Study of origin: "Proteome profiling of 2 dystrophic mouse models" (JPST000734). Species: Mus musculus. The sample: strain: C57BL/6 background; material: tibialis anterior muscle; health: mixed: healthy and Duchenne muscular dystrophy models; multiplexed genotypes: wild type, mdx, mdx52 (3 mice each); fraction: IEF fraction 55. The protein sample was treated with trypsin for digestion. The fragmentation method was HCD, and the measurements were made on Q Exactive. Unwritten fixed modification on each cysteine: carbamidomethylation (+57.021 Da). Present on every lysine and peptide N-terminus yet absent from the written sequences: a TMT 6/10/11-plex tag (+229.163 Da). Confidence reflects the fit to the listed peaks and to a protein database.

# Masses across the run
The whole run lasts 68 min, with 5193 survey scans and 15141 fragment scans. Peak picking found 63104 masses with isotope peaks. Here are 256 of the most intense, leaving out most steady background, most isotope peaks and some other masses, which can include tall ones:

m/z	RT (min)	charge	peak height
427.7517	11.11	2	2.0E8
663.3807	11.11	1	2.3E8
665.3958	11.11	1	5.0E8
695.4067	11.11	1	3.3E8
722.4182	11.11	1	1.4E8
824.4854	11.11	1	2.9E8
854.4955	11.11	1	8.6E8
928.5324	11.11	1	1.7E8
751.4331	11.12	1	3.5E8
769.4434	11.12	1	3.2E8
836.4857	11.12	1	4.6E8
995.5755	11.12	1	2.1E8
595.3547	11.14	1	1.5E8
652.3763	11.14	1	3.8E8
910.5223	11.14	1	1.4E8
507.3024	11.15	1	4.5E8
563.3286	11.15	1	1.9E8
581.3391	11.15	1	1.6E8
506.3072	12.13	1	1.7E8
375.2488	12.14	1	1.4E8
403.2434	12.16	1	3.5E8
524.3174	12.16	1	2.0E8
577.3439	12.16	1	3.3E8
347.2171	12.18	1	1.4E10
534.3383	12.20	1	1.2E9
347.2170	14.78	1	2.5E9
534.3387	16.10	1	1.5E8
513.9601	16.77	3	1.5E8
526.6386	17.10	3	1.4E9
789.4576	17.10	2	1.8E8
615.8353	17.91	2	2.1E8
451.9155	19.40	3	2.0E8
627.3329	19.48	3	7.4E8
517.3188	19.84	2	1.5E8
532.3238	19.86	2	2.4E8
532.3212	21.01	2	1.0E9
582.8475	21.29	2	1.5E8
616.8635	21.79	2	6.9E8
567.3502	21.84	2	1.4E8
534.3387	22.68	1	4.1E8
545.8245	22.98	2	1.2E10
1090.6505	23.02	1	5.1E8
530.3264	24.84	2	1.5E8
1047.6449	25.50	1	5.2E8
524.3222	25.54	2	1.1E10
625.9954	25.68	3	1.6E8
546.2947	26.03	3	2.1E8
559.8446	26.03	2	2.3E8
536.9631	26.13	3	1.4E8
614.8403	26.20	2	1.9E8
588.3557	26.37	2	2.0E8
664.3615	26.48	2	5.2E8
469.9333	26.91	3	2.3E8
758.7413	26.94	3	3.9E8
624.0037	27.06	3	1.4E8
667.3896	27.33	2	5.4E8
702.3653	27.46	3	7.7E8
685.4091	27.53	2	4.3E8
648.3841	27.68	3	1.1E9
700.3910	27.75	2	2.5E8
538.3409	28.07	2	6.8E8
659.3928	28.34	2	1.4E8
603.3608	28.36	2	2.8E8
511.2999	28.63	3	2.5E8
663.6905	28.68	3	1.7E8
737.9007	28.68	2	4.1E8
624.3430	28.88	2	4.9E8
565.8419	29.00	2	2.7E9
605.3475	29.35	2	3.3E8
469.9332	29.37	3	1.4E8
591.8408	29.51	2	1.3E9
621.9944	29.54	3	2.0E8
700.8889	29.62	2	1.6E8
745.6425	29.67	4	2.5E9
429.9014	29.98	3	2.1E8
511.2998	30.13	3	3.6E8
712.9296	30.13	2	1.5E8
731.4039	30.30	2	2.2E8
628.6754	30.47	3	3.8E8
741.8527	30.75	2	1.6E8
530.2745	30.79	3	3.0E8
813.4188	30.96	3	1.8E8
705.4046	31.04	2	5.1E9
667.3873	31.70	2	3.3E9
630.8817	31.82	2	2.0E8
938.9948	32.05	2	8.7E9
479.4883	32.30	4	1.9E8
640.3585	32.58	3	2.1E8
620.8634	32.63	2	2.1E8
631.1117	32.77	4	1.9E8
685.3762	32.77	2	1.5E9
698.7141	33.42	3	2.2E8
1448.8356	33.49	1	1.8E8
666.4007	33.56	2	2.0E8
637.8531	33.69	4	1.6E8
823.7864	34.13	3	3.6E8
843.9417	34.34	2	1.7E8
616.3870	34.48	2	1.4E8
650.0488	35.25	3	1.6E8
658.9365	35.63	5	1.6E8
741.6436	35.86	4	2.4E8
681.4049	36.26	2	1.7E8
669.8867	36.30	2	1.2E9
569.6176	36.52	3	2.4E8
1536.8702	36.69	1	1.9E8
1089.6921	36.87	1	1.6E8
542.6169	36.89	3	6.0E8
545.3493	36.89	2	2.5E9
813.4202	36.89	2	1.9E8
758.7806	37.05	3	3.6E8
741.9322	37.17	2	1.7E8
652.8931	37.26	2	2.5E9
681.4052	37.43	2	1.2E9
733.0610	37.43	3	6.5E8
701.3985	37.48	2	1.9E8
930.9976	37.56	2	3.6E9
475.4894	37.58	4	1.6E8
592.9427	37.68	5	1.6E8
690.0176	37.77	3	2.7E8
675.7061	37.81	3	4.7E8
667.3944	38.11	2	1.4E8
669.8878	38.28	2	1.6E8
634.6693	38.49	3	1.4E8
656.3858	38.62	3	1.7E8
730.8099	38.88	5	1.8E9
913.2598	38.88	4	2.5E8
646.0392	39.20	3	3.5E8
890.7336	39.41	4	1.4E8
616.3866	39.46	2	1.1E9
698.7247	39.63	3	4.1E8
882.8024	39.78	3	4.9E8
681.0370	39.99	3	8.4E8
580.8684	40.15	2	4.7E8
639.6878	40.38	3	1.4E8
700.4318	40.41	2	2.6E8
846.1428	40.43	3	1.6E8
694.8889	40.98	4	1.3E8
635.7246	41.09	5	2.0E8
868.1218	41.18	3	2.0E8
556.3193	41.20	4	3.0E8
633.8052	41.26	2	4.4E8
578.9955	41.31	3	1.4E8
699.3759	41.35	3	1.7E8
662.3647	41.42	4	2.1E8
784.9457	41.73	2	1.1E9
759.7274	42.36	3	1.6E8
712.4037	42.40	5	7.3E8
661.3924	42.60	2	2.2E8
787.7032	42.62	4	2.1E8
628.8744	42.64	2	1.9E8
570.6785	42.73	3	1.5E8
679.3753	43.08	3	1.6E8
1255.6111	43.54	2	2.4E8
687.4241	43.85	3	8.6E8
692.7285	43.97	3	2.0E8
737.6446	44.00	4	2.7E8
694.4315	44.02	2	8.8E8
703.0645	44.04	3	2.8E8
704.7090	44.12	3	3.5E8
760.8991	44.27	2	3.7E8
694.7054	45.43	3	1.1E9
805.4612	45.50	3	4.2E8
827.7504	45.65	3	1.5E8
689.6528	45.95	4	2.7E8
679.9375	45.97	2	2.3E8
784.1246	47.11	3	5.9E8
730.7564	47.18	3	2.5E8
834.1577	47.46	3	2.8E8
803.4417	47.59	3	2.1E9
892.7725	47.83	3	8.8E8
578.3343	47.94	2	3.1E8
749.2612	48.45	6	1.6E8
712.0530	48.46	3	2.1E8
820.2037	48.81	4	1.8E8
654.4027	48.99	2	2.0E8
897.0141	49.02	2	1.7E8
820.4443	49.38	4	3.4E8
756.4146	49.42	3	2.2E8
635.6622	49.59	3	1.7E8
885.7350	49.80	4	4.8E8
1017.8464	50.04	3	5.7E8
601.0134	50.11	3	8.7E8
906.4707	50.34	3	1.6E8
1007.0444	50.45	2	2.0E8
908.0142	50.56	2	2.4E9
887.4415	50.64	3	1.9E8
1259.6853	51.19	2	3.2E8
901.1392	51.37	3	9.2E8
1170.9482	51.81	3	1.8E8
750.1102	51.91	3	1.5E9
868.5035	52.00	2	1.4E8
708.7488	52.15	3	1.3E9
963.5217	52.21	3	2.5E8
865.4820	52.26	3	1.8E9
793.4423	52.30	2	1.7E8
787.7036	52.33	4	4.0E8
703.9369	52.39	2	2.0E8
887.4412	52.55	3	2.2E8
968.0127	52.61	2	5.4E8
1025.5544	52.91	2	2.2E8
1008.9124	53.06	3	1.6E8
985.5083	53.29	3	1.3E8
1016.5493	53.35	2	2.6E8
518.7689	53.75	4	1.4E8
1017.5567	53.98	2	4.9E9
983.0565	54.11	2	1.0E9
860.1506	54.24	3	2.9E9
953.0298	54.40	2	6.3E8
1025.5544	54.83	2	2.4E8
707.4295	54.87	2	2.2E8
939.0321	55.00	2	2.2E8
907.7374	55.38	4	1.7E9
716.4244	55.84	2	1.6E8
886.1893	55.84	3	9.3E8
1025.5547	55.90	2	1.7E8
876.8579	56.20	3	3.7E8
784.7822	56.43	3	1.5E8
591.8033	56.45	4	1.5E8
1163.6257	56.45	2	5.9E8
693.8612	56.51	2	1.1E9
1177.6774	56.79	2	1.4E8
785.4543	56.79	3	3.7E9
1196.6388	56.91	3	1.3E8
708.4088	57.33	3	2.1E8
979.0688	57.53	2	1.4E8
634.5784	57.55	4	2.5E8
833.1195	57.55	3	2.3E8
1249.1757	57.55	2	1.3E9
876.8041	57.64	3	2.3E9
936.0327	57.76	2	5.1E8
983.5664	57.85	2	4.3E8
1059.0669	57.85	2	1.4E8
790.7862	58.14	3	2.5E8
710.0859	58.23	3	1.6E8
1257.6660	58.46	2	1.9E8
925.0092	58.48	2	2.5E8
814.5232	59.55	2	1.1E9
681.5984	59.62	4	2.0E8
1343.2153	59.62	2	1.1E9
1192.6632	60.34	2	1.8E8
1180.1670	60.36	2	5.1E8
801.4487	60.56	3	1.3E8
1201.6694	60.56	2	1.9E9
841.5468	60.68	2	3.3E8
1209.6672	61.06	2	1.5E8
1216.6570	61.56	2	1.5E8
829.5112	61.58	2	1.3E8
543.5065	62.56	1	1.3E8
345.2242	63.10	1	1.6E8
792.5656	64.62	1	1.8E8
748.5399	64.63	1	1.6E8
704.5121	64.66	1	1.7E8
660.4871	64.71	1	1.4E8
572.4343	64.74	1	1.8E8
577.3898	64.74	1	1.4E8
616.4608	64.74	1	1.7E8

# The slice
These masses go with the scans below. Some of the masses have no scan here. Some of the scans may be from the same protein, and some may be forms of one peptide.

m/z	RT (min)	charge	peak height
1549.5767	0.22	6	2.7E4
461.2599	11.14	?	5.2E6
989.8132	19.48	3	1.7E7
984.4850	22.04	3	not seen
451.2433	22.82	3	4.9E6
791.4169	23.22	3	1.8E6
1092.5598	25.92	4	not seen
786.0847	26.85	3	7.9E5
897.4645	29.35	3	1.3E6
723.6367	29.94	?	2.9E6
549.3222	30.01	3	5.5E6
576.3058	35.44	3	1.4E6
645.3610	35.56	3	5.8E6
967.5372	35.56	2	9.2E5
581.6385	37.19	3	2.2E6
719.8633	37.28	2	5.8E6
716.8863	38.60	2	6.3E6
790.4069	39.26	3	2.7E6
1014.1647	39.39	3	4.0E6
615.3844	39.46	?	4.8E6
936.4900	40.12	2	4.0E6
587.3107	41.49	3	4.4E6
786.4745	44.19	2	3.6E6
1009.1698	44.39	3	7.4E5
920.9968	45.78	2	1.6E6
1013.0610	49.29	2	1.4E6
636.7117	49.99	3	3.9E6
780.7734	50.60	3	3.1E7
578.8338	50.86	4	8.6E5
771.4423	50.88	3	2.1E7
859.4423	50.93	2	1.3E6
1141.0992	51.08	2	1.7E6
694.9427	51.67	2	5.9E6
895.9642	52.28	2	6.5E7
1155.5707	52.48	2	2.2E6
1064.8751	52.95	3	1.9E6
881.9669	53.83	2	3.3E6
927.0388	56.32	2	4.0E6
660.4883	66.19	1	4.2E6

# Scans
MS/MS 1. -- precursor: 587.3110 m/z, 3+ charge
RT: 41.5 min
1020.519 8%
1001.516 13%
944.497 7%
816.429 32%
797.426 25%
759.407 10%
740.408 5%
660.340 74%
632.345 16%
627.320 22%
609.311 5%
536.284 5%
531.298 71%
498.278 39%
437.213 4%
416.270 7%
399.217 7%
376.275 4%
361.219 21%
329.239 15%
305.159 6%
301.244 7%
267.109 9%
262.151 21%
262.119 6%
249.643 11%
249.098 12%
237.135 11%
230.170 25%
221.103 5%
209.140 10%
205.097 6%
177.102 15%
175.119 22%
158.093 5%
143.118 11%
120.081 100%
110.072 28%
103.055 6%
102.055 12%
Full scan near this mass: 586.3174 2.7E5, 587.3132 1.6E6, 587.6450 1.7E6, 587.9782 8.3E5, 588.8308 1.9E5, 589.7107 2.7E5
Marked peaks:
mz,ion
175.119,y1 +R
262.151,y2 +S
361.219,y3 +V
498.278,y4 +H
249.643,y4^2
627.320,y5 +E
740.408,y6 +L
797.426,y7 +G
399.217,y7^2
944.497,y8 +F
1001.516,y9 +G
329.239,b1 +V
416.270,b2 +S
531.298,b3 +D
660.340,b4 +E
759.407,b5 +V
816.429,b6 +G
1020.519,b8 +FG
158.093,y1-NH3
609.311,y5-H2O
305.159,y5-H2O^2
301.244,a1
632.345,a4
177.102,internal-GF-CO
205.097,internal-GF
209.140,internal-HV-CO
237.135,internal-HV
249.098,internal-EH-H2O
262.119,internal-GFG
267.109,internal-EH
437.213,internal-GLEH
102.055,Imm-E
110.072,Imm-H
120.081,Imm-F
230.170,whole tag
Candidate: VSDEVGFGLEHVSR (99%)
Source protein: Phosphofurin acidic cluster sorting protein 1 (Pacs1, Q8K212)

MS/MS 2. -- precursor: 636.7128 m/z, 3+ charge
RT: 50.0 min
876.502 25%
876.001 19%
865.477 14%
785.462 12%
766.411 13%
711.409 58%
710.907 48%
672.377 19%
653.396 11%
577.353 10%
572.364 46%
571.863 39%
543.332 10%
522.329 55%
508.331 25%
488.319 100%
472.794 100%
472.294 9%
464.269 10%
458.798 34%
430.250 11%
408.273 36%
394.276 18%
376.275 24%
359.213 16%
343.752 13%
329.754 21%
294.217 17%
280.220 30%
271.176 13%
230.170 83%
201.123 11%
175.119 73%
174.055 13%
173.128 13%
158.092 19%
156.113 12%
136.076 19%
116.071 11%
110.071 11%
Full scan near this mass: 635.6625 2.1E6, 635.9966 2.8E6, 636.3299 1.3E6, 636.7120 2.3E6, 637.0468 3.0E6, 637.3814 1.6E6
Marked peaks:
mz,ion
175.119,y1 +R
488.319,y4 +LSI
766.411,y6 +YD
865.477,y7 +V
294.217,b1^2 +K
343.752,b2^2 +V
408.273,b3^2 +E
472.794,b4^2 +E
522.329,b5^2 +V
571.863,b6^2 +V
653.396,b7^2 +Y
710.907,b8^2 +D
158.092,y1-NH3
271.176,y2-NH3
173.128,internal-LS-CO
201.123,internal-LS
136.076,Imm-Y
230.170,whole tag
572.364,b6^2+i
711.409,b8^2+i
Candidate: KVEEVVYDLSIR (99%)
Source protein: Translin (Tsn, Q62348)

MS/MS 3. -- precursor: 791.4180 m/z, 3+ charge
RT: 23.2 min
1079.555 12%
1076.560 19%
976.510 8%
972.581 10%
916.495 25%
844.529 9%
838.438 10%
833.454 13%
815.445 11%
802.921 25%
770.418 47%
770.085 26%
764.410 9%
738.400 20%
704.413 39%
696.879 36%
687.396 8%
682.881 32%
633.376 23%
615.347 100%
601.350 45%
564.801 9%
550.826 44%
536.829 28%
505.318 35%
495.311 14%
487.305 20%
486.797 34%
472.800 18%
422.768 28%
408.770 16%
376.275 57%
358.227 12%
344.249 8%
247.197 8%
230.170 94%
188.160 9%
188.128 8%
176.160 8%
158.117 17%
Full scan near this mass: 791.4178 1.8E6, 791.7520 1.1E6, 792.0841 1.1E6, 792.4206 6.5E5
Marked peaks:
mz,ion
376.275,y1 +K
505.318,y2 +E
633.376,y3 +Q
704.413,y4 +A
833.454,y5 +E
358.227,b1 +Q
844.529,b3 +KE
422.768,b3^2
972.581,b4 +Q
486.797,b4^2
550.826,b5^2 +Q
615.347,b6^2 +E
696.879,b7^2 +Y
487.305,y2-H2O
815.445,y5-H2O
916.495,y6-CH4SO
1079.555,y7-CH4SO
770.085,parent-CH4SO^3
230.170,whole tag
770.418,parent-CH4SO^3+i
Candidate: QKEQQEYM(ox)EAQEK (99%)
Source protein: Guanylate-binding protein 9 (Gbp9, Q8BTS3)

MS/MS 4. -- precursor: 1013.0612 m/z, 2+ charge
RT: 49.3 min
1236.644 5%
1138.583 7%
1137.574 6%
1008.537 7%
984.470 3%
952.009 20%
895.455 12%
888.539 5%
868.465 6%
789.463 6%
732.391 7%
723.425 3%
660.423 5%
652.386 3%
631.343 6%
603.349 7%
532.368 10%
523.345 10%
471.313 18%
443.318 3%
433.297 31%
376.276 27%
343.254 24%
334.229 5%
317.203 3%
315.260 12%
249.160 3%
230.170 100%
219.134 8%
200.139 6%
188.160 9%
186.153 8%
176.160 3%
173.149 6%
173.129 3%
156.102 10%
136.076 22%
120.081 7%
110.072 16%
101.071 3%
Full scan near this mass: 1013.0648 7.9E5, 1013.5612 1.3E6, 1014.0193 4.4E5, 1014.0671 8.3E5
Marked peaks:
mz,ion
376.276,y1 +K
433.297,y2 +G
532.368,y3 +V
660.423,y4 +Q
789.463,y5 +E
888.539,y6 +V
343.254,b1 +L
471.313,b2 +Q
631.343,b3 +C
732.391,b4 +T
895.455,b5 +Y
1008.537,b6 +I
1137.574,b7 +E
1236.644,b8 +V
315.260,a1
443.318,a2
603.349,a3
101.071,Imm-Q
136.076,Imm-Y
230.170,whole tag
1138.583,b7+i
Candidate: LQCTYIEVEQVGK (99%)
Source protein: Secernin-2 (Scrn2, Q8VCA8)

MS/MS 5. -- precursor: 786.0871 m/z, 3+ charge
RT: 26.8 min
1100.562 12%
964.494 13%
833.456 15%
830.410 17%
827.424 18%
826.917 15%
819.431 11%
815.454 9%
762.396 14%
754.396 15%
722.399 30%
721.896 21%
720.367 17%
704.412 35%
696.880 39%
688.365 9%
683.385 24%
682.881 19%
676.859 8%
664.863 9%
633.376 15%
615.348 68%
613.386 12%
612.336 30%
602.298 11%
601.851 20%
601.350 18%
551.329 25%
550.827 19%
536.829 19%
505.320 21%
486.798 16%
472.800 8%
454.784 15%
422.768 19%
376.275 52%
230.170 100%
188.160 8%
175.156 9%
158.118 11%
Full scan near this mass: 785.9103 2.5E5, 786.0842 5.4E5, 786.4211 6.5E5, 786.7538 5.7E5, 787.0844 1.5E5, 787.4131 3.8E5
Against scan 3, this peptide measures about 15.99 Da lighter. The peaks in common include that scan's b5^2, b6^2, b7^2, y1, y2, y3, y4 and y5.
Marked peaks:
mz,ion
376.275,y1 +K
505.320,y2 +E
633.376,y3 +Q
704.412,y4 +A
833.456,y5 +E
964.494,y6 +M
422.768,b3^2 +QKE
486.798,b4^2 +Q
550.827,b5^2 +Q
615.348,b6^2 +E
696.880,b7^2 +Y
762.396,b8^2 +M
826.917,b9^2 +E
688.365,b7-NH3^2
230.170,whole tag
551.329,b5^2+i
827.424,b9^2+i
Candidate: QKEQQEYMEAQEK (99%)
Source protein: Guanylate-binding protein 9 (Gbp9, Q8BTS3)

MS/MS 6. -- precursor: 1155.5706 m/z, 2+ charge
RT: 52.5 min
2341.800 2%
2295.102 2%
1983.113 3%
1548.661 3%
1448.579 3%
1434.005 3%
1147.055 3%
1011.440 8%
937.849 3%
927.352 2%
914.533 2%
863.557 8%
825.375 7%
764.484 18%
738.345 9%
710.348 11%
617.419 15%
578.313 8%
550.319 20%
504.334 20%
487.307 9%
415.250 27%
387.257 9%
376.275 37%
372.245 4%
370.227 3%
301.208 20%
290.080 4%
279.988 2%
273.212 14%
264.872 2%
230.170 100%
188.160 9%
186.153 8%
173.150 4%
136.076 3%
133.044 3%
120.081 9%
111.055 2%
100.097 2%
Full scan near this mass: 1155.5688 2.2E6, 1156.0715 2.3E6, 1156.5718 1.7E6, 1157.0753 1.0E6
Marked peaks:
mz,ion
376.275,y1 +K
504.334,y2 +Q
617.419,y3 +L
764.484,y4 +F
863.557,y5 +V
301.208,b1 +A
415.250,b2 +N
578.313,b3 +Y
738.345,b4 +C
825.375,b5 +S
1011.440,b7 +GE
487.307,y2-NH3
273.212,a1
387.257,a2
550.319,a3
710.348,a4
1147.055,parent-NH3^2
290.080,internal-EC
120.081,Imm-F
133.044,Imm-C(cam)
136.076,Imm-Y
230.170,whole tag
Candidate: ANYCSGECEFVFLQK (99%)
Source protein: Growth/differentiation factor 8 (Mstn, O08689)

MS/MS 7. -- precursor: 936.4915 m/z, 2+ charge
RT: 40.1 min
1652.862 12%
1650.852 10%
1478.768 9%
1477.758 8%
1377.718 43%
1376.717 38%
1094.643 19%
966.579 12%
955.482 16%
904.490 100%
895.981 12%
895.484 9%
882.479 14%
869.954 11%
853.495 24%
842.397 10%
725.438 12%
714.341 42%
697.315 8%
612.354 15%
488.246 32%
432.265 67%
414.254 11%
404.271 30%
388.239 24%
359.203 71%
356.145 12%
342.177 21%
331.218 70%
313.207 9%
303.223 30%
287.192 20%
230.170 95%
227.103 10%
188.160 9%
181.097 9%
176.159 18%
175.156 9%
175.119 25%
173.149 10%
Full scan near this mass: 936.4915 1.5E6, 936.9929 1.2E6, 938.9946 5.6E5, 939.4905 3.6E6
Marked peaks:
mz,ion
175.119,y1 +R
359.203,y3 +PS
488.246,y4 +E
714.341,y6 +PE
842.397,y7 +Q
955.482,y8 +L
331.218,b1 +T
432.265,b2 +T
342.177,y3-NH3
697.315,y6-NH3
1376.717,y12-CH4SO
1477.758,y13-CH4SO
414.254,b2-H2O
612.354,b4-CH4SO
725.438,b5-CH4SO
853.495,b6-CH4SO
966.579,b7-CH4SO
1094.643,b8-CH4SO
303.223,a1
404.271,a2
904.490,parent-CH4SO^2
227.103,internal-PE
356.145,internal-PEE
230.170,whole tag
1377.718,y12-CH4SO+i
1478.768,y13-CH4SO+i
Candidate: TTPM(ox)LQLQPEEPSR (99%)
Source protein: Laminin subunit alpha-5 (Lama5, Q61001)

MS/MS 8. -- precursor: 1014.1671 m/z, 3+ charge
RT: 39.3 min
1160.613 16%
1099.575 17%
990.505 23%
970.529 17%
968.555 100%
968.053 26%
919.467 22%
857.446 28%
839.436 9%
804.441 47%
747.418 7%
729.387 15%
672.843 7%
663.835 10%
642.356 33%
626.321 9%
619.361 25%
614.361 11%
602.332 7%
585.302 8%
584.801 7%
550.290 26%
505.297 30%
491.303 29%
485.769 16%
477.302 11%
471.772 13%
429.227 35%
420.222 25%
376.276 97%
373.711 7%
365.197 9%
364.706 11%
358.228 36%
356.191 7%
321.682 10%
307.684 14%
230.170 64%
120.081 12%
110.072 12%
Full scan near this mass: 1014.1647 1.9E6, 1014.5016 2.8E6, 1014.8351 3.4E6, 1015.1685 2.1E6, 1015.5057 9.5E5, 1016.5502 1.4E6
Marked peaks:
mz,ion
376.276,y1 +K
491.303,y2 +D
619.361,y3 +Q
747.418,y4 +Q
804.441,y5 +G
919.467,y6 +N(deam)
990.505,y7 +A
1160.613,y9 +GL
358.228,b1 +Q
505.297,b2 +F
642.356,b3 +H
321.682,b3^2
729.387,b4 +S
365.197,b4^2
857.446,b5 +Q
429.227,b5^2
970.529,b6 +I
485.769,b6^2
1099.575,b7 +E
550.290,b7^2
672.843,b10^2 +STG
602.332,y3-NH3
356.191,b4-H2O^2
839.436,b5-H2O
420.222,b5-H2O^2
584.801,b8-H2O^2
663.835,b10-H2O^2
477.302,a2
614.361,a3
110.072,Imm-H
120.081,Imm-F
230.170,whole tag
585.302,b8-H2O^2+i
Candidate: QFHSQIESTGM(ox)NFQGLAN(deam)GQQDK (99%)
Source protein: Isoform 3 of Titin (Ttn, A2ASS6-3)

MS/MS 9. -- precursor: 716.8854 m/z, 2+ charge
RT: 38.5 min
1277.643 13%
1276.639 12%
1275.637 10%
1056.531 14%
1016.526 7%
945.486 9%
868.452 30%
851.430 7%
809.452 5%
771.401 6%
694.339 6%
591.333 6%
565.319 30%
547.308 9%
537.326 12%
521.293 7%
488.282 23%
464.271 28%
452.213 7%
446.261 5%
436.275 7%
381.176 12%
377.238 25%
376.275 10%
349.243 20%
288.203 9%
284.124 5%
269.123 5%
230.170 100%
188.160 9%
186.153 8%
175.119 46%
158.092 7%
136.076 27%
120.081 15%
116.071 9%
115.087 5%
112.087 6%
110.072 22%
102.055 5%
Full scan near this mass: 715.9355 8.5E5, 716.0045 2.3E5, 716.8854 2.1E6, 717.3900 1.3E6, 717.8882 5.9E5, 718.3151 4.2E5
Marked peaks:
mz,ion
175.119,y1 +R
488.282,y4 +ALE
771.401,y7 +PGE
868.452,y8 +P
1056.531,y10 +ST
377.238,b1 +F
464.271,b2 +S
565.319,b3 +T
945.486,b7
1016.526,b8 +A
158.092,y1-NH3
851.430,y8-NH3
446.261,b2-H2O
547.308,b3-H2O
349.243,a1
436.275,a2
537.326,a3
284.124,internal-PGE
381.176,internal-PPGE
452.213,internal-PPGEA
102.055,Imm-E
112.087,Imm-R-NH3
120.081,Imm-F
230.170,whole tag
Candidate: FSTPPGEALER (99%)
Source protein: Isoform 3 of Titin (Ttn, A2ASS6-3)

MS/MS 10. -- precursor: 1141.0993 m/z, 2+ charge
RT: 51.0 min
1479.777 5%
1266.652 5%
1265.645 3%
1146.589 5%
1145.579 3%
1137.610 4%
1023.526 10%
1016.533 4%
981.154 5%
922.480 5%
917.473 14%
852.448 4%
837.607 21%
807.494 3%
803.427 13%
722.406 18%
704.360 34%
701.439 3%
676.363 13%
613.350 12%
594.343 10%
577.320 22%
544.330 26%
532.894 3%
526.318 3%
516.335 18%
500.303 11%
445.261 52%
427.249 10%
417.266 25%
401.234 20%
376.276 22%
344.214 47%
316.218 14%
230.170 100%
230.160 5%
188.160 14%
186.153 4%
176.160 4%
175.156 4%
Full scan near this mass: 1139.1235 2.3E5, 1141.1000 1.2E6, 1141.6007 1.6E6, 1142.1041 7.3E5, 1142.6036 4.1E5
Marked peaks:
mz,ion
376.276,y1 +K
594.343,y2 +W(diox)
722.406,y3 +Q
922.480,y5 +AE
1023.526,y6 +T
1265.645,y8 +EL
344.214,b1 +N
445.261,b2 +T
544.330,b3 +V
704.360,b4 +C
803.427,b5 +V
917.473,b6 +N
1016.533,b7 +V
1145.579,b8 +E
577.320,y2-NH3
427.249,b2-H2O
526.318,b3-H2O
316.218,a1
417.266,a2
516.335,a3
676.363,a4
230.170,whole tag
1146.589,b8+i
1266.652,y8+i
Candidate: NTVCVNVELTAEQW(diox)K (90%)
Source protein: Kinesin-1 heavy chain (Kif5b, Q61768)

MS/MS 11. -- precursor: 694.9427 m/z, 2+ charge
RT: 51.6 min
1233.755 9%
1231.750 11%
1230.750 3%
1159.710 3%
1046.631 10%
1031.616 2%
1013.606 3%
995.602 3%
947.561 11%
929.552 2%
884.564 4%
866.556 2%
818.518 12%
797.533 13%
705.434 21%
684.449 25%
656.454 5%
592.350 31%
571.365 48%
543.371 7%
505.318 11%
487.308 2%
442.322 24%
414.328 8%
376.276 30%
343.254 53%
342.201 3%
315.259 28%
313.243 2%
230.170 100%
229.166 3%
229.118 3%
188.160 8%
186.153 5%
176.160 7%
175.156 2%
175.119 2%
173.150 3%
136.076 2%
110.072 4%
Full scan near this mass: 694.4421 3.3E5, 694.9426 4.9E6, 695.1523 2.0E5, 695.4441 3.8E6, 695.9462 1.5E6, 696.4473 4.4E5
Marked peaks:
mz,ion
376.276,y1 +K
505.318,y2 +E
592.350,y3 +S
705.434,y4 +I
818.518,y5 +I
947.561,y6 +E
1046.631,y7 +V
343.254,b1 +L
442.322,b2 +V
571.365,b3 +E
684.449,b4 +I
797.533,b5 +I
884.564,b6 +S
1013.606,b7 +E
487.308,y2-H2O
929.552,y6-H2O
866.556,b6-H2O
995.602,b7-H2O
315.259,a1
414.328,a2
543.371,a3
656.454,a4
229.118,internal-VE
342.201,internal-VEI
230.170,whole tag
Candidate: LVEIISEK (90%); alternatively LVELISEK (5%)
Source protein: Guanylate-binding protein 9 (Gbp9, Q8BTS3)

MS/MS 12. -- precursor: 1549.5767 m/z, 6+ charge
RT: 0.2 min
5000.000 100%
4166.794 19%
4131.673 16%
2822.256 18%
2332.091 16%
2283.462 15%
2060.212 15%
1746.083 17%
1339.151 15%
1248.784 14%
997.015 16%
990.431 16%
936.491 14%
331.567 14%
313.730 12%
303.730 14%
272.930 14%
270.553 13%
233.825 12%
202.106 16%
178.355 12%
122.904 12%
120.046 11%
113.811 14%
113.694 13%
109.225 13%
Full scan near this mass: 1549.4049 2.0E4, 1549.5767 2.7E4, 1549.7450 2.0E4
Marked peaks: -
Candidate: unassigned

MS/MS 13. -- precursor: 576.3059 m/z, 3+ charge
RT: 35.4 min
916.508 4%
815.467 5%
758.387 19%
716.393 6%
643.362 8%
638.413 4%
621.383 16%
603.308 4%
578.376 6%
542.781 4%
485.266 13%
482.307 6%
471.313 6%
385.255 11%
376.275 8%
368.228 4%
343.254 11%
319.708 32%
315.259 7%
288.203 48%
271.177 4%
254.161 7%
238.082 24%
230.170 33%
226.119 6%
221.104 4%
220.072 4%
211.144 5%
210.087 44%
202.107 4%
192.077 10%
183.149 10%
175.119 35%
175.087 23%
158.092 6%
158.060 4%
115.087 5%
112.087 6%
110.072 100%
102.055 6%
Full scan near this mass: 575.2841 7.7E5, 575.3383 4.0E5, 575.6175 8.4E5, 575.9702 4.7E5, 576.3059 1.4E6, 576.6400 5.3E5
Marked peaks:
mz,ion
175.119,y1 +R
288.203,y2 +L
385.255,y3 +P
638.413,y5 +PR
319.708,y5^2
485.266,y7^2 +W(ox)E
542.781,y8^2 +D
343.254,b1 +I
471.313,b2 +Q
643.362,b4 +GD
758.387,b5 +D
158.092,y1-NH3
271.177,y2-NH3
368.228,y3-NH3
621.383,y5-NH3
315.259,a1
183.149,internal-PL-CO
211.144,internal-PL
254.161,internal-PR
102.055,Imm-E
112.087,Imm-R-NH3
230.170,whole tag
Candidate: IQGDDW(ox)EPRPLR (75%); alternatively other (25%)
Source protein: BAG family molecular chaperone regulator 3 (Bag3, Q9JLV1), if the peptide is right

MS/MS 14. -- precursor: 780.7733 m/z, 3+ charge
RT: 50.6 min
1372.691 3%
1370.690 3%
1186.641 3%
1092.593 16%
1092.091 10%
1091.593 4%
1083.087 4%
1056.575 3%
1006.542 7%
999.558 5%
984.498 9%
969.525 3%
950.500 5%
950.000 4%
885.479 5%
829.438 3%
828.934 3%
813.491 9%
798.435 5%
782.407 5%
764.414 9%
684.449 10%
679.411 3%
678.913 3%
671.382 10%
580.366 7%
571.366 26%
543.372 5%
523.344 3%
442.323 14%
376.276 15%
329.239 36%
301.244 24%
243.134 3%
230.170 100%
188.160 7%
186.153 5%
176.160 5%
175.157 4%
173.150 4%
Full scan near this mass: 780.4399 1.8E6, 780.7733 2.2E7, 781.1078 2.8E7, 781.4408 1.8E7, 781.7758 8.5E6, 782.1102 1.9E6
Marked peaks:
mz,ion
376.276,y1 +K
523.344,y2 +F
580.366,y3 +G
798.435,y4 +W(diox)
984.498,y6 +GE
671.382,y7^2 +K
764.414,y9^2 +GE
828.934,y10^2 +E
885.479,y11^2 +L
950.000,y12^2 +E
1006.542,y13^2 +L
329.239,b1 +V
442.323,b2 +L
571.366,b3 +E
684.449,b4 +L
813.491,b5 +E
999.558,b7 +GE
678.913,b8^2 +K
301.244,a1
543.372,a3
243.134,internal-LE
230.170,whole tag
679.411,b8^2+i
829.438,y10^2+i
950.500,y12^2+i
Candidate: VLELEGEKGEW(diox)GFK (90%)
Source protein: COP9 signalosome complex subunit 2 (Cops2, P61202)

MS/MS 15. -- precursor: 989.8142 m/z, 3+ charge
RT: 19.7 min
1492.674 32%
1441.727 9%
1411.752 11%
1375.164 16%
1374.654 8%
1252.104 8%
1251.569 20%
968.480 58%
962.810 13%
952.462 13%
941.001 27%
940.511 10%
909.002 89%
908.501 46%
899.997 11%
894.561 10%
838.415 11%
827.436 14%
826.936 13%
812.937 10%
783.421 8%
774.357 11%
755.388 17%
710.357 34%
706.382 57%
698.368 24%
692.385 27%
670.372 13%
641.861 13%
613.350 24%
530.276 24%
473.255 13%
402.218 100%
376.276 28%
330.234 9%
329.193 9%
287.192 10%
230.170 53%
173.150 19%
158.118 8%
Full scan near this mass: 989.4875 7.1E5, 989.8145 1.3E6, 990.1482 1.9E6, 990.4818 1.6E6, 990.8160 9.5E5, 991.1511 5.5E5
Marked peaks:
mz,ion
329.193,y3 +GPR
774.357,y7
287.192,b1 +G
402.218,b2 +D
473.255,b3 +A
530.276,b4 +G
698.368,b6 +PA
755.388,b7 +G
613.350,b9^2 +P(ox)K
641.861,b10^2 +G
1411.752,b11 +E
706.382,b11^2
783.421,b13^2 +PG
826.936,b14^2 +S
710.357,y7-CH4SO
838.415,y9-CH4SO
952.462,y10-CH4SO
1251.569,y13-CH4SO
1492.674,y16-CH4SO
670.372,a6
968.480,parent-CH4SO^3
230.170,whole tag
827.436,b14^2+i
Candidate: GDAGPAGP(ox)KGEPGSP(ox)GENGAP(ox)GQM(ox)GPR (70%); alternatively other (30%)
Source protein: Collagen alpha-1(I) chain (Col1a1, P11087), if the peptide is right

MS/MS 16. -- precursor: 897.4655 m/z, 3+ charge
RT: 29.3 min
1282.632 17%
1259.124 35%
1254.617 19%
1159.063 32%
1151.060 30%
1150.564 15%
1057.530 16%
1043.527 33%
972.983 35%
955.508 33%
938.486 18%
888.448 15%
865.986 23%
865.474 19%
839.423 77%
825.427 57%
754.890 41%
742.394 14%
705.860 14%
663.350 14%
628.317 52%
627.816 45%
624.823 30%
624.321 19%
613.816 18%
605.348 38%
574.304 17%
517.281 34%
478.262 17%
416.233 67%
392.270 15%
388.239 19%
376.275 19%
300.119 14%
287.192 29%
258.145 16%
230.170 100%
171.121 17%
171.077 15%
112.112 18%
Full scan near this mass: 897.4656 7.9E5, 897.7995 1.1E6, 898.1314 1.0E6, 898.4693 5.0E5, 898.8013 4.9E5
Marked peaks:
mz,ion
376.275,y1 +K
287.192,b1 +G
416.233,b2 +E
517.281,b3 +T
574.304,b4 +G
742.394,b6 +PA
955.508,b8 +GR
478.262,b8^2
1254.617,b11 +P(ox)GE
627.816,b11^2
705.860,b13^2 +VG
839.423,b16^2 +PP(ox)G
972.983,b19^2 +PP(ox)G
938.486,b8-NH3
388.239,a2
300.119,internal-P(ox)GE
230.170,whole tag
628.317,b11^2+i
Candidate: GETGPAGRP(ox)GEVGPP(ox)GPP(ox)GP(ox)AGEK (35%); alternatively other (65%)
Source protein: Collagen alpha-1(I) chain (Col1a1, P11087), if the peptide is right

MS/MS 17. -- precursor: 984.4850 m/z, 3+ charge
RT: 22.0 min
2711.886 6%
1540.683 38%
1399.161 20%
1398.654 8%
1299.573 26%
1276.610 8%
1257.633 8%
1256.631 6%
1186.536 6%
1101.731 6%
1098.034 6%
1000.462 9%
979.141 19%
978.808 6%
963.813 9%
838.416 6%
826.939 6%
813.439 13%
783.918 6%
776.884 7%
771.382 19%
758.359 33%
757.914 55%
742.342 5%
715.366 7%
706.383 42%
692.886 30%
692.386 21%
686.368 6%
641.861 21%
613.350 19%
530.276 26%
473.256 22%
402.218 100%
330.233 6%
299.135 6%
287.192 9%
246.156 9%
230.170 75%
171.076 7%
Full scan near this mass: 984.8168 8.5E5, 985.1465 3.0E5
Marked peaks:
mz,ion
758.359,y7
1000.462,y10 +NGA
1186.536,y12 +GE
1299.573,y13 +P(ox)
1540.683,y16 +PGS
287.192,b1 +G
402.218,b2 +D
473.256,b3 +A
530.276,b4 +G
771.382,b7 +P(ox)AG
613.350,b9^2 +PK
641.861,b10^2 +G
706.383,b11^2 +E
826.939,b14^2 +PGS
978.808,parent-NH3^3
171.076,internal-GP(ox)
299.135,internal-P(ox)GQ
230.170,whole tag
979.141,parent-NH3^3+i
Candidate: GDAGP(ox)AGPKGEPGSP(ox)GENGAP(ox)GQMGPR (25%); alternatively GDAGP(ox)AGPKGEPGSP(ox)GENGAPGQM(ox)GPR (15%); alternatively other (60%)
Source protein: Collagen alpha-1(I) chain (Col1a1, P11087), if the peptide is right

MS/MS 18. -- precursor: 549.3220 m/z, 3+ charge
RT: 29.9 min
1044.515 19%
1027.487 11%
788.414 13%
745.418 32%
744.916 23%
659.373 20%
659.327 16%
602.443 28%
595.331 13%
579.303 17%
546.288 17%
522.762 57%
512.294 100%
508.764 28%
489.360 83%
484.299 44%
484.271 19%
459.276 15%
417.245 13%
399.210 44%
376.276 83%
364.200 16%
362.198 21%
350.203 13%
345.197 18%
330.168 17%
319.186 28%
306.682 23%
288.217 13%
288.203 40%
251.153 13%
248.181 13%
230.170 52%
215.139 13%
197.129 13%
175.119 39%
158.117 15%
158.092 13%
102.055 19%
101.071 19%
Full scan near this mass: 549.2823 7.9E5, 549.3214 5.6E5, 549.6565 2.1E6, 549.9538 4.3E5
Marked peaks:
mz,ion
376.276,y1 +K
489.360,y2 +L
602.443,y3 +I
345.197,b1 +D
251.153,b2^2 +R
364.200,b4^2 +PE
1044.515,b7 +TSE
522.762,b7^2
579.303,b8^2 +I
484.271,b2-NH3
1027.487,b7-NH3
330.168,internal-SEI
102.055,Imm-E
230.170,whole tag
Candidate: DRPETSEILK (99%)
Source protein: Interferon-induced, double-stranded RNA-activated protein kinase (Eif2ak2, Q03963)

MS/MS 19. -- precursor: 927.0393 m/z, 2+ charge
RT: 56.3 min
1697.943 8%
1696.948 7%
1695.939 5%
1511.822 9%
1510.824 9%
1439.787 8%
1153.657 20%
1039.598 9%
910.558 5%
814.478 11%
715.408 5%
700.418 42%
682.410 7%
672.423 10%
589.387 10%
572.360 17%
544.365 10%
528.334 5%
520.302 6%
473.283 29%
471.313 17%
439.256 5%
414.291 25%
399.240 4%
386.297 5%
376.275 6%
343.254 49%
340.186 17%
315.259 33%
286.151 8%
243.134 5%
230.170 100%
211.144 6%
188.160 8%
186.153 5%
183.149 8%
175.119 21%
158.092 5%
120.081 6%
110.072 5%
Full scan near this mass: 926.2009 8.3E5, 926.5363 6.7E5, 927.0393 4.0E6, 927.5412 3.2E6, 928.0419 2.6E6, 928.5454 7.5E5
Marked peaks:
mz,ion
175.119,y1 +R
473.283,y4 +AVQ
715.408,y6 +LE
814.478,y7 +V
1153.657,y10 +PLE
1439.787,y13 +GTQ
1510.824,y14 +A
343.254,b1 +L
414.291,b2 +A
471.313,b3 +G
572.360,b4 +T
700.418,b5 +Q
910.558,b7 +PL
1039.598,b8 +E
158.092,y1-NH3
286.151,y2-NH3
682.410,b5-H2O
315.259,a1
386.297,a2
544.365,a4
672.423,a5
183.149,internal-PL-CO
211.144,internal-PL
243.134,internal-LE
340.186,internal-PLE
439.256,internal-PLEV
230.170,whole tag
1511.822,y14+i
Candidate: LAGTQPLEVLEAVQR (99%)
Source protein: Ubiquitin-like modifier-activating enzyme 1 (Uba1, Q02053)

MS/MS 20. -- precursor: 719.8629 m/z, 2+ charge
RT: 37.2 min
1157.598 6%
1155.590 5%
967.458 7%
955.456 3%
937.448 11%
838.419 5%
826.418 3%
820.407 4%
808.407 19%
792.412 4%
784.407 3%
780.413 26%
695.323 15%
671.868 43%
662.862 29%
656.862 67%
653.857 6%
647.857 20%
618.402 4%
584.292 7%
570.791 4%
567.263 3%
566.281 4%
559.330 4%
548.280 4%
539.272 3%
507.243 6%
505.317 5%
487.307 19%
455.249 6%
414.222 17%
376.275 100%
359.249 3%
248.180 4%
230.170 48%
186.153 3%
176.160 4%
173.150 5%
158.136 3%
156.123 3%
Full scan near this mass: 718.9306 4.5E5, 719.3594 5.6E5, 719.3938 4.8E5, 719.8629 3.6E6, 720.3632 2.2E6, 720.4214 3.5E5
Marked peaks: -
Candidate: no reliable match

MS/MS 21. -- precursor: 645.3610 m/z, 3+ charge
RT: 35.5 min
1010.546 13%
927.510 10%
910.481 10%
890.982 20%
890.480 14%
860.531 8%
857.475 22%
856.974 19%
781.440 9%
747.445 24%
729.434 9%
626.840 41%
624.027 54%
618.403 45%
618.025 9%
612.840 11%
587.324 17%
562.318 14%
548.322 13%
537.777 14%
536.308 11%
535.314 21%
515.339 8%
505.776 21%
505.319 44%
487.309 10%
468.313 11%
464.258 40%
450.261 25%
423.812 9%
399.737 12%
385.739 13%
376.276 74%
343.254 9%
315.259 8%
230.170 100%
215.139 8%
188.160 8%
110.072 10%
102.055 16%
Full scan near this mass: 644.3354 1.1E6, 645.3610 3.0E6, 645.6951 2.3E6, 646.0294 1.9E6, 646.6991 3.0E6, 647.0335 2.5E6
Marked peaks:
mz,ion
376.276,y1 +K
505.319,y2 +E
618.403,y3 +L
747.445,y4 +E
860.531,y5 +I
399.737,b5^2
927.510,b6 +E
464.258,b6^2
537.777,b7^2 +M(ox)
487.309,y2-H2O
729.434,y4-H2O
468.313,b2-NH3
781.440,b5-NH3
910.481,b6-NH3
1010.546,b7-CH4SO
624.027,parent-CH4SO^3
102.055,Imm-E
230.170,whole tag
Candidate: VRPSEEM(ox)IELEK (99%)
Source protein: PALM2-AKAP2 fusion protein (Pakap, O54931)

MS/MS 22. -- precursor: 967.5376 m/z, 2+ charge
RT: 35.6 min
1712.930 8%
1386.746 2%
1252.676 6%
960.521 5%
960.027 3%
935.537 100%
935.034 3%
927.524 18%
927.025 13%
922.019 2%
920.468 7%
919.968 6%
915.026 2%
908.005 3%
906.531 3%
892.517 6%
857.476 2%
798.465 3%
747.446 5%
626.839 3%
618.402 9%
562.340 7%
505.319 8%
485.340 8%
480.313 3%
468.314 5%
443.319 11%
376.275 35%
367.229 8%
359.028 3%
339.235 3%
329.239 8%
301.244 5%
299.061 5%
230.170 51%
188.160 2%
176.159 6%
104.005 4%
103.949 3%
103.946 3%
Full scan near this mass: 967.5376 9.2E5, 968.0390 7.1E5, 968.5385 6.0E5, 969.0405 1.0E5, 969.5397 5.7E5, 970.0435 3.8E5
Same neutral mass as scan 21, in a different charge state and at about the same time. Recurring here: that scan's y1, y2, y3 and y4.
Marked peaks:
mz,ion
376.275,y1 +K
505.319,y2 +E
618.402,y3 +L
747.446,y4 +E
329.239,b1 +V
485.340,b2 +R
798.465,b5 +PSE
468.314,b2-NH3
1252.676,b9-CH4SO
301.244,a1
935.537,parent-CH4SO^2
230.170,whole tag
Candidate: VRPSEEM(ox)IELEK (99%)
Source protein: PALM2-AKAP2 fusion protein (Pakap, O54931)

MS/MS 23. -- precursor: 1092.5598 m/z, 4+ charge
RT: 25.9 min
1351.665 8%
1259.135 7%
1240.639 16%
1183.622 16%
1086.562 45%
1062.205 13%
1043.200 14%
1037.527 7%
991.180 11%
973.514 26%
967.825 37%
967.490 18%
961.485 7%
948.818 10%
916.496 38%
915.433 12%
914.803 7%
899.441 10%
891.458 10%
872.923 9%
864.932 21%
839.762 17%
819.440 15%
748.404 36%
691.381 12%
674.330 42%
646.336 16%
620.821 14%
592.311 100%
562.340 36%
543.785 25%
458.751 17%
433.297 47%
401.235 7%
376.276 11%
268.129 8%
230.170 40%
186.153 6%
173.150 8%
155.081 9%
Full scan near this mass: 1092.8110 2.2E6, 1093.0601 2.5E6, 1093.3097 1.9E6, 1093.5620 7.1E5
Marked peaks:
mz,ion
376.276,y1 +K
433.297,y2 +G
562.340,y3 +E
691.381,y4 +E
748.404,y5 +G
819.440,y6 +A
916.496,y7 +P
458.751,y7^2
973.514,y8 +G
1086.562,y9 +P(ox)
543.785,y9^2
1183.622,y10 +P
592.311,y10^2
1240.639,y11 +G
620.821,y11^2
401.235,b2 +GN
674.330,b5 +SGE
915.433,b8 +P(ox)GA
864.932,b14^2
914.803,b23^3
967.490,b25^3 +TG
1043.200,b27^3 +VQ
1062.205,b28^3 +G
1351.665,y12-NH3
646.336,a5
155.081,internal-GP
268.129,internal-GPP(ox)
230.170,whole tag
967.825,b25^3+i
Candidate: GNSGEP(ox)GAP(ox)GNKGDTGAKGEP(ox)GATGVQGPP(ox)GPAGEEGK (35%); alternatively other (65%)
Source protein: Collagen alpha-1(I) chain (Col1a1, P11087), if the peptide is right

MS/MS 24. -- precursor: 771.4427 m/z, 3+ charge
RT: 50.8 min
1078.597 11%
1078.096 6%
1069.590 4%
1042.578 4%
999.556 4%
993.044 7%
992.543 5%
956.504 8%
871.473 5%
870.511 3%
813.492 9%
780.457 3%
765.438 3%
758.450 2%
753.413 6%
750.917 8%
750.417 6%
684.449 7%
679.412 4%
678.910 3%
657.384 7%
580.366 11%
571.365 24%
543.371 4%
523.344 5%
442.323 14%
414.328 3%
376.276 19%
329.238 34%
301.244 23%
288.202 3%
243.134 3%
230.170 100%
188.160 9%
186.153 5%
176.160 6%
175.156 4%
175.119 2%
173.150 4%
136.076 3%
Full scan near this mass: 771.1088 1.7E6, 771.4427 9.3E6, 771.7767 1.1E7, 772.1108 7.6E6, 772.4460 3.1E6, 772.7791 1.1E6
Compared with scan 14, this peptide measures about 27.99 Da lighter. The peaks in common include that scan's b3, b4, b5, b7, b8^2, y1, y2 and y3. Moved by the same mass, divided by the ion's charge: scan 14's y6 to 956.504, y7^2 to 657.384, y9^2 to 750.417, y11^2 to 871.473, y13^2 to 992.543.
Marked peaks:
mz,ion
376.276,y1 +K
523.344,y2 +F
580.366,y3 +G
956.504,y6 +GEW(kyn)
657.384,y7^2 +K
750.417,y9^2 +GE
871.473,y11^2 +LE
992.543,y13^2 +LE
329.238,b1 +V
442.323,b2 +L
571.365,b3 +E
684.449,b4 +L
813.492,b5 +E
870.511,b6 +G
999.556,b7 +E
678.910,b8^2 +K
753.413,y4-NH3
301.244,a1
414.328,a2
543.371,a3
765.438,parent-H2O^3
243.134,internal-LE
230.170,whole tag
679.412,b8^2+i
750.917,y9^2+i
993.044,y13^2+i
Candidate: VLELEGEKGEW(kyn)GFK (90%)
Source protein: COP9 signalosome complex subunit 2 (Cops2, P61202)

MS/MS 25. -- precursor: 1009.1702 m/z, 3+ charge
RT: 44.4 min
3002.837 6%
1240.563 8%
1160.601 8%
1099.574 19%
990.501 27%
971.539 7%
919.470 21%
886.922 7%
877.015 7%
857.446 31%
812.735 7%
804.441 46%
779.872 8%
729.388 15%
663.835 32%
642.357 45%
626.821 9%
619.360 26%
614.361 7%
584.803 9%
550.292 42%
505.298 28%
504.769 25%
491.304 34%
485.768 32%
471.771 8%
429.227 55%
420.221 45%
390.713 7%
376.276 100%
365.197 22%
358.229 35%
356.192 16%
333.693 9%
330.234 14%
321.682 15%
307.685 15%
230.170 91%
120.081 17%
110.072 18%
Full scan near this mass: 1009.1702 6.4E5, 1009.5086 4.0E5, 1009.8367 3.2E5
Marked peaks:
mz,ion
376.276,y1 +K
491.304,y2 +D
619.360,y3 +Q
804.441,y5 +GQ
919.470,y6 +N(deam)
990.501,y7 +A
1160.601,y9 +GL
358.229,b1 +Q
505.298,b2 +F
642.357,b3 +H
321.682,b3^2
729.388,b4 +S
365.197,b4^2
857.446,b5 +Q
429.227,b5^2
485.768,b6^2 +I
1099.574,b7 +E
550.292,b7^2
356.192,b4-H2O^2
420.221,b5-H2O^2
584.803,b8-H2O^2
663.835,b10-H2O^2
330.234,a1
614.361,a3
110.072,Imm-H
120.081,Imm-F
230.170,whole tag
Candidate: QFHSQIESTGMNFQGLAN(deam)GQQDK isolated at M+1 (90%)
Source protein: Isoform 3 of Titin (Ttn, A2ASS6-3)

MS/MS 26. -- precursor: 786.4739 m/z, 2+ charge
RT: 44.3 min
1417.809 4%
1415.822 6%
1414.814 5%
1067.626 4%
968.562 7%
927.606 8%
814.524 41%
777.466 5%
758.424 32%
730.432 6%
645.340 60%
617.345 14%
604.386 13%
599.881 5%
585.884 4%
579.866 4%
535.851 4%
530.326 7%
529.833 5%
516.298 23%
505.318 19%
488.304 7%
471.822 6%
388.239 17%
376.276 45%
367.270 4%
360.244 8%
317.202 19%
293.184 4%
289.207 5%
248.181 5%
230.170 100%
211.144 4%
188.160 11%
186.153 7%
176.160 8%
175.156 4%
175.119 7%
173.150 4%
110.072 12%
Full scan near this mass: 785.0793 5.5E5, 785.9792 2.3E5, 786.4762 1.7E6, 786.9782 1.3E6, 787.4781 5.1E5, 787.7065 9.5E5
Marked peaks:
mz,ion
376.276,y1 +K
505.318,y2 +E
604.386,y3 +V
814.524,y5 +PL
927.606,y6 +L
317.202,b1 +S
388.239,b2 +A
516.298,b3 +Q
645.340,b4 +E
758.424,b5 +L
968.562,b7 +PL
1067.626,b8 +V
289.207,a1
360.244,a2
488.304,a3
617.345,a4
730.432,a5
777.466,parent-H2O^2
211.144,internal-LP
230.170,whole tag
Candidate: SAQELPLVEK (99%)
Source protein: Nuclear factor of activated T-cells, cytoplasmic 1 (Nfatc1, O88942)

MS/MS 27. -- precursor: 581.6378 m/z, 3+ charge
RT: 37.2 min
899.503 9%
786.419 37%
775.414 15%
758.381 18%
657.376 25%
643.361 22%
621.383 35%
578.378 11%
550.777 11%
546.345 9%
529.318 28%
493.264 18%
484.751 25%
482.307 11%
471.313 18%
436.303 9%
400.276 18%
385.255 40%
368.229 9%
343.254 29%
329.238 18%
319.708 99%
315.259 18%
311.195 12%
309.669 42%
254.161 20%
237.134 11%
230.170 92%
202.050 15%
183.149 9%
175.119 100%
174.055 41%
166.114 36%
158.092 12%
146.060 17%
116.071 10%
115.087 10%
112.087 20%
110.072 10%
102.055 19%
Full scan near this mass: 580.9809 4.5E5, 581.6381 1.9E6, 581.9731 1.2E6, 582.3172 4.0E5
Marked peaks:
mz,ion
175.119,y1 +R
385.255,y3 +PL
319.708,y5^2 +PR
493.264,y7^2 +W(diox)E
550.777,y8^2 +D
343.254,b1 +I
471.313,b2 +Q
643.361,b4 +GD
758.381,b5 +D
158.092,y1-NH3
368.229,y3-NH3
621.383,y5-NH3
311.195,y5-NH3^2
484.751,y7-NH3^2
315.259,a1
254.161,internal-PR
102.055,Imm-E
112.087,Imm-R-NH3
230.170,whole tag
Candidate: IQGDDW(diox)EPRPLR (90%)
Source protein: BAG family molecular chaperone regulator 3 (Bag3, Q9JLV1)

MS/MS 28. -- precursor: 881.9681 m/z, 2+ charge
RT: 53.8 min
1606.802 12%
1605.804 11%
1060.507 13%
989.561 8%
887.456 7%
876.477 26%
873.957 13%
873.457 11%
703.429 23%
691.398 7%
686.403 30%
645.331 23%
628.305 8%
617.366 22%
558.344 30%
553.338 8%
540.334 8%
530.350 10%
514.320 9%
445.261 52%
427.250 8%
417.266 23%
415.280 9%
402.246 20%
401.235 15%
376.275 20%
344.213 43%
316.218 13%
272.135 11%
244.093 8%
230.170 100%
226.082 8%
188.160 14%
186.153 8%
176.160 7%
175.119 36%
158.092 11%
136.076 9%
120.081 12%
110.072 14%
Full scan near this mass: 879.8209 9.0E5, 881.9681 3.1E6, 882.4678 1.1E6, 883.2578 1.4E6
Marked peaks:
mz,ion
175.119,y1 +R
402.246,y3 +LN
645.331,y5 +NE
887.456,y7 +LE
344.213,b1 +N
445.261,b2 +T
558.344,b3 +I
686.403,b4 +Q
876.477,b5 +W(kyn)
989.561,b6 +L
158.092,y1-NH3
272.135,y2-NH3
628.305,y5-NH3
1060.507,y8-NH3
427.250,b2-H2O
540.334,b3-H2O
316.218,a1
417.266,a2
530.350,a3
873.457,parent-NH3^2
226.082,internal-EN-H2O
244.093,internal-EN
230.170,whole tag
873.957,parent-NH3^2+i
Candidate: NTIQW(kyn)LENELNR (90%)
Source protein: Kinesin-1 heavy chain (Kif5b, Q61768)

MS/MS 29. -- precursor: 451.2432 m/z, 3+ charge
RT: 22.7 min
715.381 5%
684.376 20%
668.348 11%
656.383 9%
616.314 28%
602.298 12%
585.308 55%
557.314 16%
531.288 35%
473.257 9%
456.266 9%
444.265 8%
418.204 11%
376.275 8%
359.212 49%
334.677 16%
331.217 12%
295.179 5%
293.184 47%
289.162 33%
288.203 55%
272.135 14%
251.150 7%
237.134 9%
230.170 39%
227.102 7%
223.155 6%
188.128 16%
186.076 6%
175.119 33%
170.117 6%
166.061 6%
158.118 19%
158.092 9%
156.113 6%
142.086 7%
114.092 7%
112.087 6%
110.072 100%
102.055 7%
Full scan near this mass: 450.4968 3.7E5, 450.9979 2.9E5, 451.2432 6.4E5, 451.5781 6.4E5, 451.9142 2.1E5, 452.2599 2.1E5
Marked peaks:
mz,ion
175.119,y1 +R
289.162,y2 +N
418.204,y3 +E
531.288,y4 +L
668.348,y5 +H
334.677,y5^2
359.212,b1 +E
456.266,b2 +P
585.308,b3 +E
684.376,b4 +V
158.092,y1-NH3
272.135,y2-NH3
331.217,a1
557.314,a3
656.383,a4
223.155,internal-HL-CO
227.102,internal-PE
237.134,internal-VH
251.150,internal-HL
102.055,Imm-E
110.072,Imm-H
112.087,Imm-R-NH3
230.170,whole tag
Candidate: EPEVHLENR (99%)
Source protein: Angiopoietin-related protein 2 (Angptl2, Q9R045)

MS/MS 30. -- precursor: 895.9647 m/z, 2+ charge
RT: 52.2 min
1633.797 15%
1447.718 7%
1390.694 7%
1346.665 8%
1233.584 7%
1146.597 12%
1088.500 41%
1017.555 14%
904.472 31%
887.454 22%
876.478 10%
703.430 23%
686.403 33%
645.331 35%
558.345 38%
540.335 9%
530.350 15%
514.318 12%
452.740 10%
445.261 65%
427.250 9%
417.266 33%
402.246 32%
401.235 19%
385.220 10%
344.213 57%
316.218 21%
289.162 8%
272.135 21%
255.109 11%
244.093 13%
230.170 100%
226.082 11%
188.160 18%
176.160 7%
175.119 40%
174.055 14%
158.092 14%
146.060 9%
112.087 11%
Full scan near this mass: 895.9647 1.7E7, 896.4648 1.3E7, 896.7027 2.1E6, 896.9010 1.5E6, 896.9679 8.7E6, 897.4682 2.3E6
Against scan 28, this peptide measures about 27.99 Da heavier. Shared peaks include scan 28's b1, b2, b3, b4, y1, y3, y5 and y7. Shifted by that mass: scan 28's b5 to 904.472, b6 to 1017.555.
Marked peaks:
mz,ion
175.119,y1 +R
289.162,y2 +N
402.246,y3 +L
645.331,y5 +NE
887.454,y7 +LE
1233.584,y9 +QW(diox)
1346.665,y10 +I
1447.718,y11 +T
344.213,b1 +N
445.261,b2 +T
558.345,b3 +I
686.403,b4 +Q
904.472,b5 +W(diox)
1017.555,b6 +L
1146.597,b7 +E
158.092,y1-NH3
272.135,y2-NH3
385.220,y3-NH3
1088.500,y8-NH3
427.250,b2-H2O
540.335,b3-H2O
316.218,a1
417.266,a2
530.350,a3
876.478,a5
226.082,internal-EN-H2O
244.093,internal-EN
112.087,Imm-R-NH3
230.170,whole tag
Candidate: NTIQW(diox)LENELNR (90%)
Source protein: Kinesin-1 heavy chain (Kif5b, Q61768)

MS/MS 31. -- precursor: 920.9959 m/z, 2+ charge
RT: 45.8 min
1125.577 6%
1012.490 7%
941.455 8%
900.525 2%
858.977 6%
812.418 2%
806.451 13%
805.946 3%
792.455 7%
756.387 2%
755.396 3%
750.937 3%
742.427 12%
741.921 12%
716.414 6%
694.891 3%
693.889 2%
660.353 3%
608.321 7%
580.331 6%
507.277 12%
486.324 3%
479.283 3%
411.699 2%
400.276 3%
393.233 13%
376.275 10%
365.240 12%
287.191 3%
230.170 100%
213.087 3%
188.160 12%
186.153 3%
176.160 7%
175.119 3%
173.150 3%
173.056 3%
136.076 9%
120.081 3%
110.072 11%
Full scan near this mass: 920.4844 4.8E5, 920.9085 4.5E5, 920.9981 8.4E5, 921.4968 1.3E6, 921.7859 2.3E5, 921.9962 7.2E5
Marked peaks:
mz,ion
716.414,y4
900.525,y6 +AL
393.233,b1 +Y
507.277,b2 +N
608.321,b3 +T
755.396,b4 +F
812.418,b5 +G
941.455,b6 +E
1012.490,b7 +A
1125.577,b8 +L
741.921,b9^2 +K
805.946,b10^2 +Q
213.087,y2-H2O
365.240,a1
479.283,a2
580.331,a3
120.081,Imm-F
136.076,Imm-Y
230.170,whole tag
742.427,b9^2+i
Candidate: YNTFGEALKQPD (99%)
Source protein: Carbonic anhydrase 3 (Ca3, P16015)

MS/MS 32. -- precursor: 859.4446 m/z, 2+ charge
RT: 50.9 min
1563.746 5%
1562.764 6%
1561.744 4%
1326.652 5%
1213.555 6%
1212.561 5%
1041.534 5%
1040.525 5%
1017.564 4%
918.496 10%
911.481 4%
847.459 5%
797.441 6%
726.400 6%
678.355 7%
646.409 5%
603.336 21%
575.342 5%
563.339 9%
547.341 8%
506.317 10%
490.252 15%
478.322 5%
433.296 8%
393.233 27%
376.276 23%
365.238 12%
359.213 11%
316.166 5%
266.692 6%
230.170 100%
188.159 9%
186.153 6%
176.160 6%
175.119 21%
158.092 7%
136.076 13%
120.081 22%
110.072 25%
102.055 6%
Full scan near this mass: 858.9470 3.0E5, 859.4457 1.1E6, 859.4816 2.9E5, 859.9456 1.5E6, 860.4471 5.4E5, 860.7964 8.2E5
Marked peaks:
mz,ion
175.119,y1 +R
678.355,y6
1212.561,y11
393.233,b1 +Y
506.317,b2 +L
563.339,b3 +G
726.400,b4 +Y
797.441,b5 +A
911.481,b6 +N
1040.525,b7 +E
158.092,y1-NH3
365.238,a1
478.322,a2
102.055,Imm-E
120.081,Imm-F
136.076,Imm-Y
230.170,whole tag
1041.534,b7+i
1213.555,y11+i
Candidate: YLGYANEVGEAFR (99%)
Source protein: Mitochondrial fission process protein 1 (Mtfp1, Q9CRB8)

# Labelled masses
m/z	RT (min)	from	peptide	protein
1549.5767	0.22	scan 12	unlabelled	-
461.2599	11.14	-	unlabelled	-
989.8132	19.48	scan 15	GDAGPAGP(ox)KGEPGSP(ox)GENGAP(ox)GQM(ox)GPR (uncertain)	Col1a1, if the peptide is right
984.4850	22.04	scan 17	GDAGP(ox)AGPKGEPGSP(ox)GENGAP(ox)GQMGPR (only a guess)	Col1a1, if the peptide is right
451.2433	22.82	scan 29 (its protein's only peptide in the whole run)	EPEVHLENR	Angptl2 (rests on one peptide)
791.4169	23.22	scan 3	QKEQQEYM(ox)EAQEK	Gbp9
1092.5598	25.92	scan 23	GNSGEP(ox)GAP(ox)GNKGDTGAKGEP(ox)GATGVQGPP(ox)GPAGEEGK (only a guess)	Col1a1, if the peptide is right
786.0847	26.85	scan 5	QKEQQEYMEAQEK	Gbp9
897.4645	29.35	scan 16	GETGPAGRP(ox)GEVGPP(ox)GPP(ox)GP(ox)AGEK (only a guess)	Col1a1, if the peptide is right
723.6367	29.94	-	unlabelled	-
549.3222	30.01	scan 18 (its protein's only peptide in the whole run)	DRPETSEILK	Eif2ak2 (rests on one peptide)
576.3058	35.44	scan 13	IQGDDW(ox)EPRPLR (uncertain)	Bag3, if the peptide is right
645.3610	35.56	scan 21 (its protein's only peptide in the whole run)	VRPSEEM(ox)IELEK	Pakap (rests on one peptide)
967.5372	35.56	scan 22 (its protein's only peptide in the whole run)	VRPSEEM(ox)IELEK	Pakap (rests on one peptide)
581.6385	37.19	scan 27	IQGDDW(diox)EPRPLR	Bag3
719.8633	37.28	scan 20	unlabelled	-
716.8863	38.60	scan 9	FSTPPGEALER	Ttn
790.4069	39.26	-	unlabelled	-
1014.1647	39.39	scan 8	QFHSQIESTGM(ox)NFQGLAN(deam)GQQDK	Ttn
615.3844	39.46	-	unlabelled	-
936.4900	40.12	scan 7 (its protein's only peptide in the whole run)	TTPM(ox)LQLQPEEPSR	Lama5 (rests on one peptide)
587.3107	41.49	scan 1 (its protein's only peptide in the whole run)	VSDEVGFGLEHVSR	Pacs1 (rests on one peptide)
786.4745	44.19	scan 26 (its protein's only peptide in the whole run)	SAQELPLVEK	Nfatc1 (rests on one peptide)
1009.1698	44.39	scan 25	QFHSQIESTGMNFQGLAN(deam)GQQDK isolated at M+1	Ttn
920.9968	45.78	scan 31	YNTFGEALKQPD	Ca3
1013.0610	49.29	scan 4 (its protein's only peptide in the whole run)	LQCTYIEVEQVGK	Scrn2 (rests on one peptide)
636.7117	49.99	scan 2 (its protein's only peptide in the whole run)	KVEEVVYDLSIR	Tsn (rests on one peptide)
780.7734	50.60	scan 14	VLELEGEKGEW(diox)GFK	Cops2
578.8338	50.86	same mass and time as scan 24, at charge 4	VLELEGEKGEW(kyn)GFK	Cops2
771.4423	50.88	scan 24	VLELEGEKGEW(kyn)GFK	Cops2
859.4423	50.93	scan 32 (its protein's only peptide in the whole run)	YLGYANEVGEAFR	Mtfp1 (rests on one peptide)
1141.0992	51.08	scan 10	NTVCVNVELTAEQW(diox)K	Kif5b
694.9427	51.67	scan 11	LVEIISEK	Gbp9
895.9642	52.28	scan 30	NTIQW(diox)LENELNR	Kif5b
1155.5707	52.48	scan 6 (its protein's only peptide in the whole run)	ANYCSGECEFVFLQK	Mstn (rests on one peptide)
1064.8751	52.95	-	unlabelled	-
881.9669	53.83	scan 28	NTIQW(kyn)LENELNR	Kif5b
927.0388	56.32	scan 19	LAGTQPLEVLEAVQR	Uba1
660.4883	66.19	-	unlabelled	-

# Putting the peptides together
- Scans 3, 5 and 11: 2 peptides of Guanylate-binding protein 9 (Gbp9, Q8BTS3). These scans cover residues 381-388 and 505-517 of its 619 residues.
- Scans 8, 9 and 25: 2 peptides of Isoform 3 of Titin (Ttn, A2ASS6-3). These scans cover residues 4524-4546 and 4977-4987 of its 5508 residues.
- Scans 10, 28 and 30: 2 peptides of Kinesin-1 heavy chain (Kif5b, Q61768). These scans cover residues 327-341 and 356-367 of its 963 residues.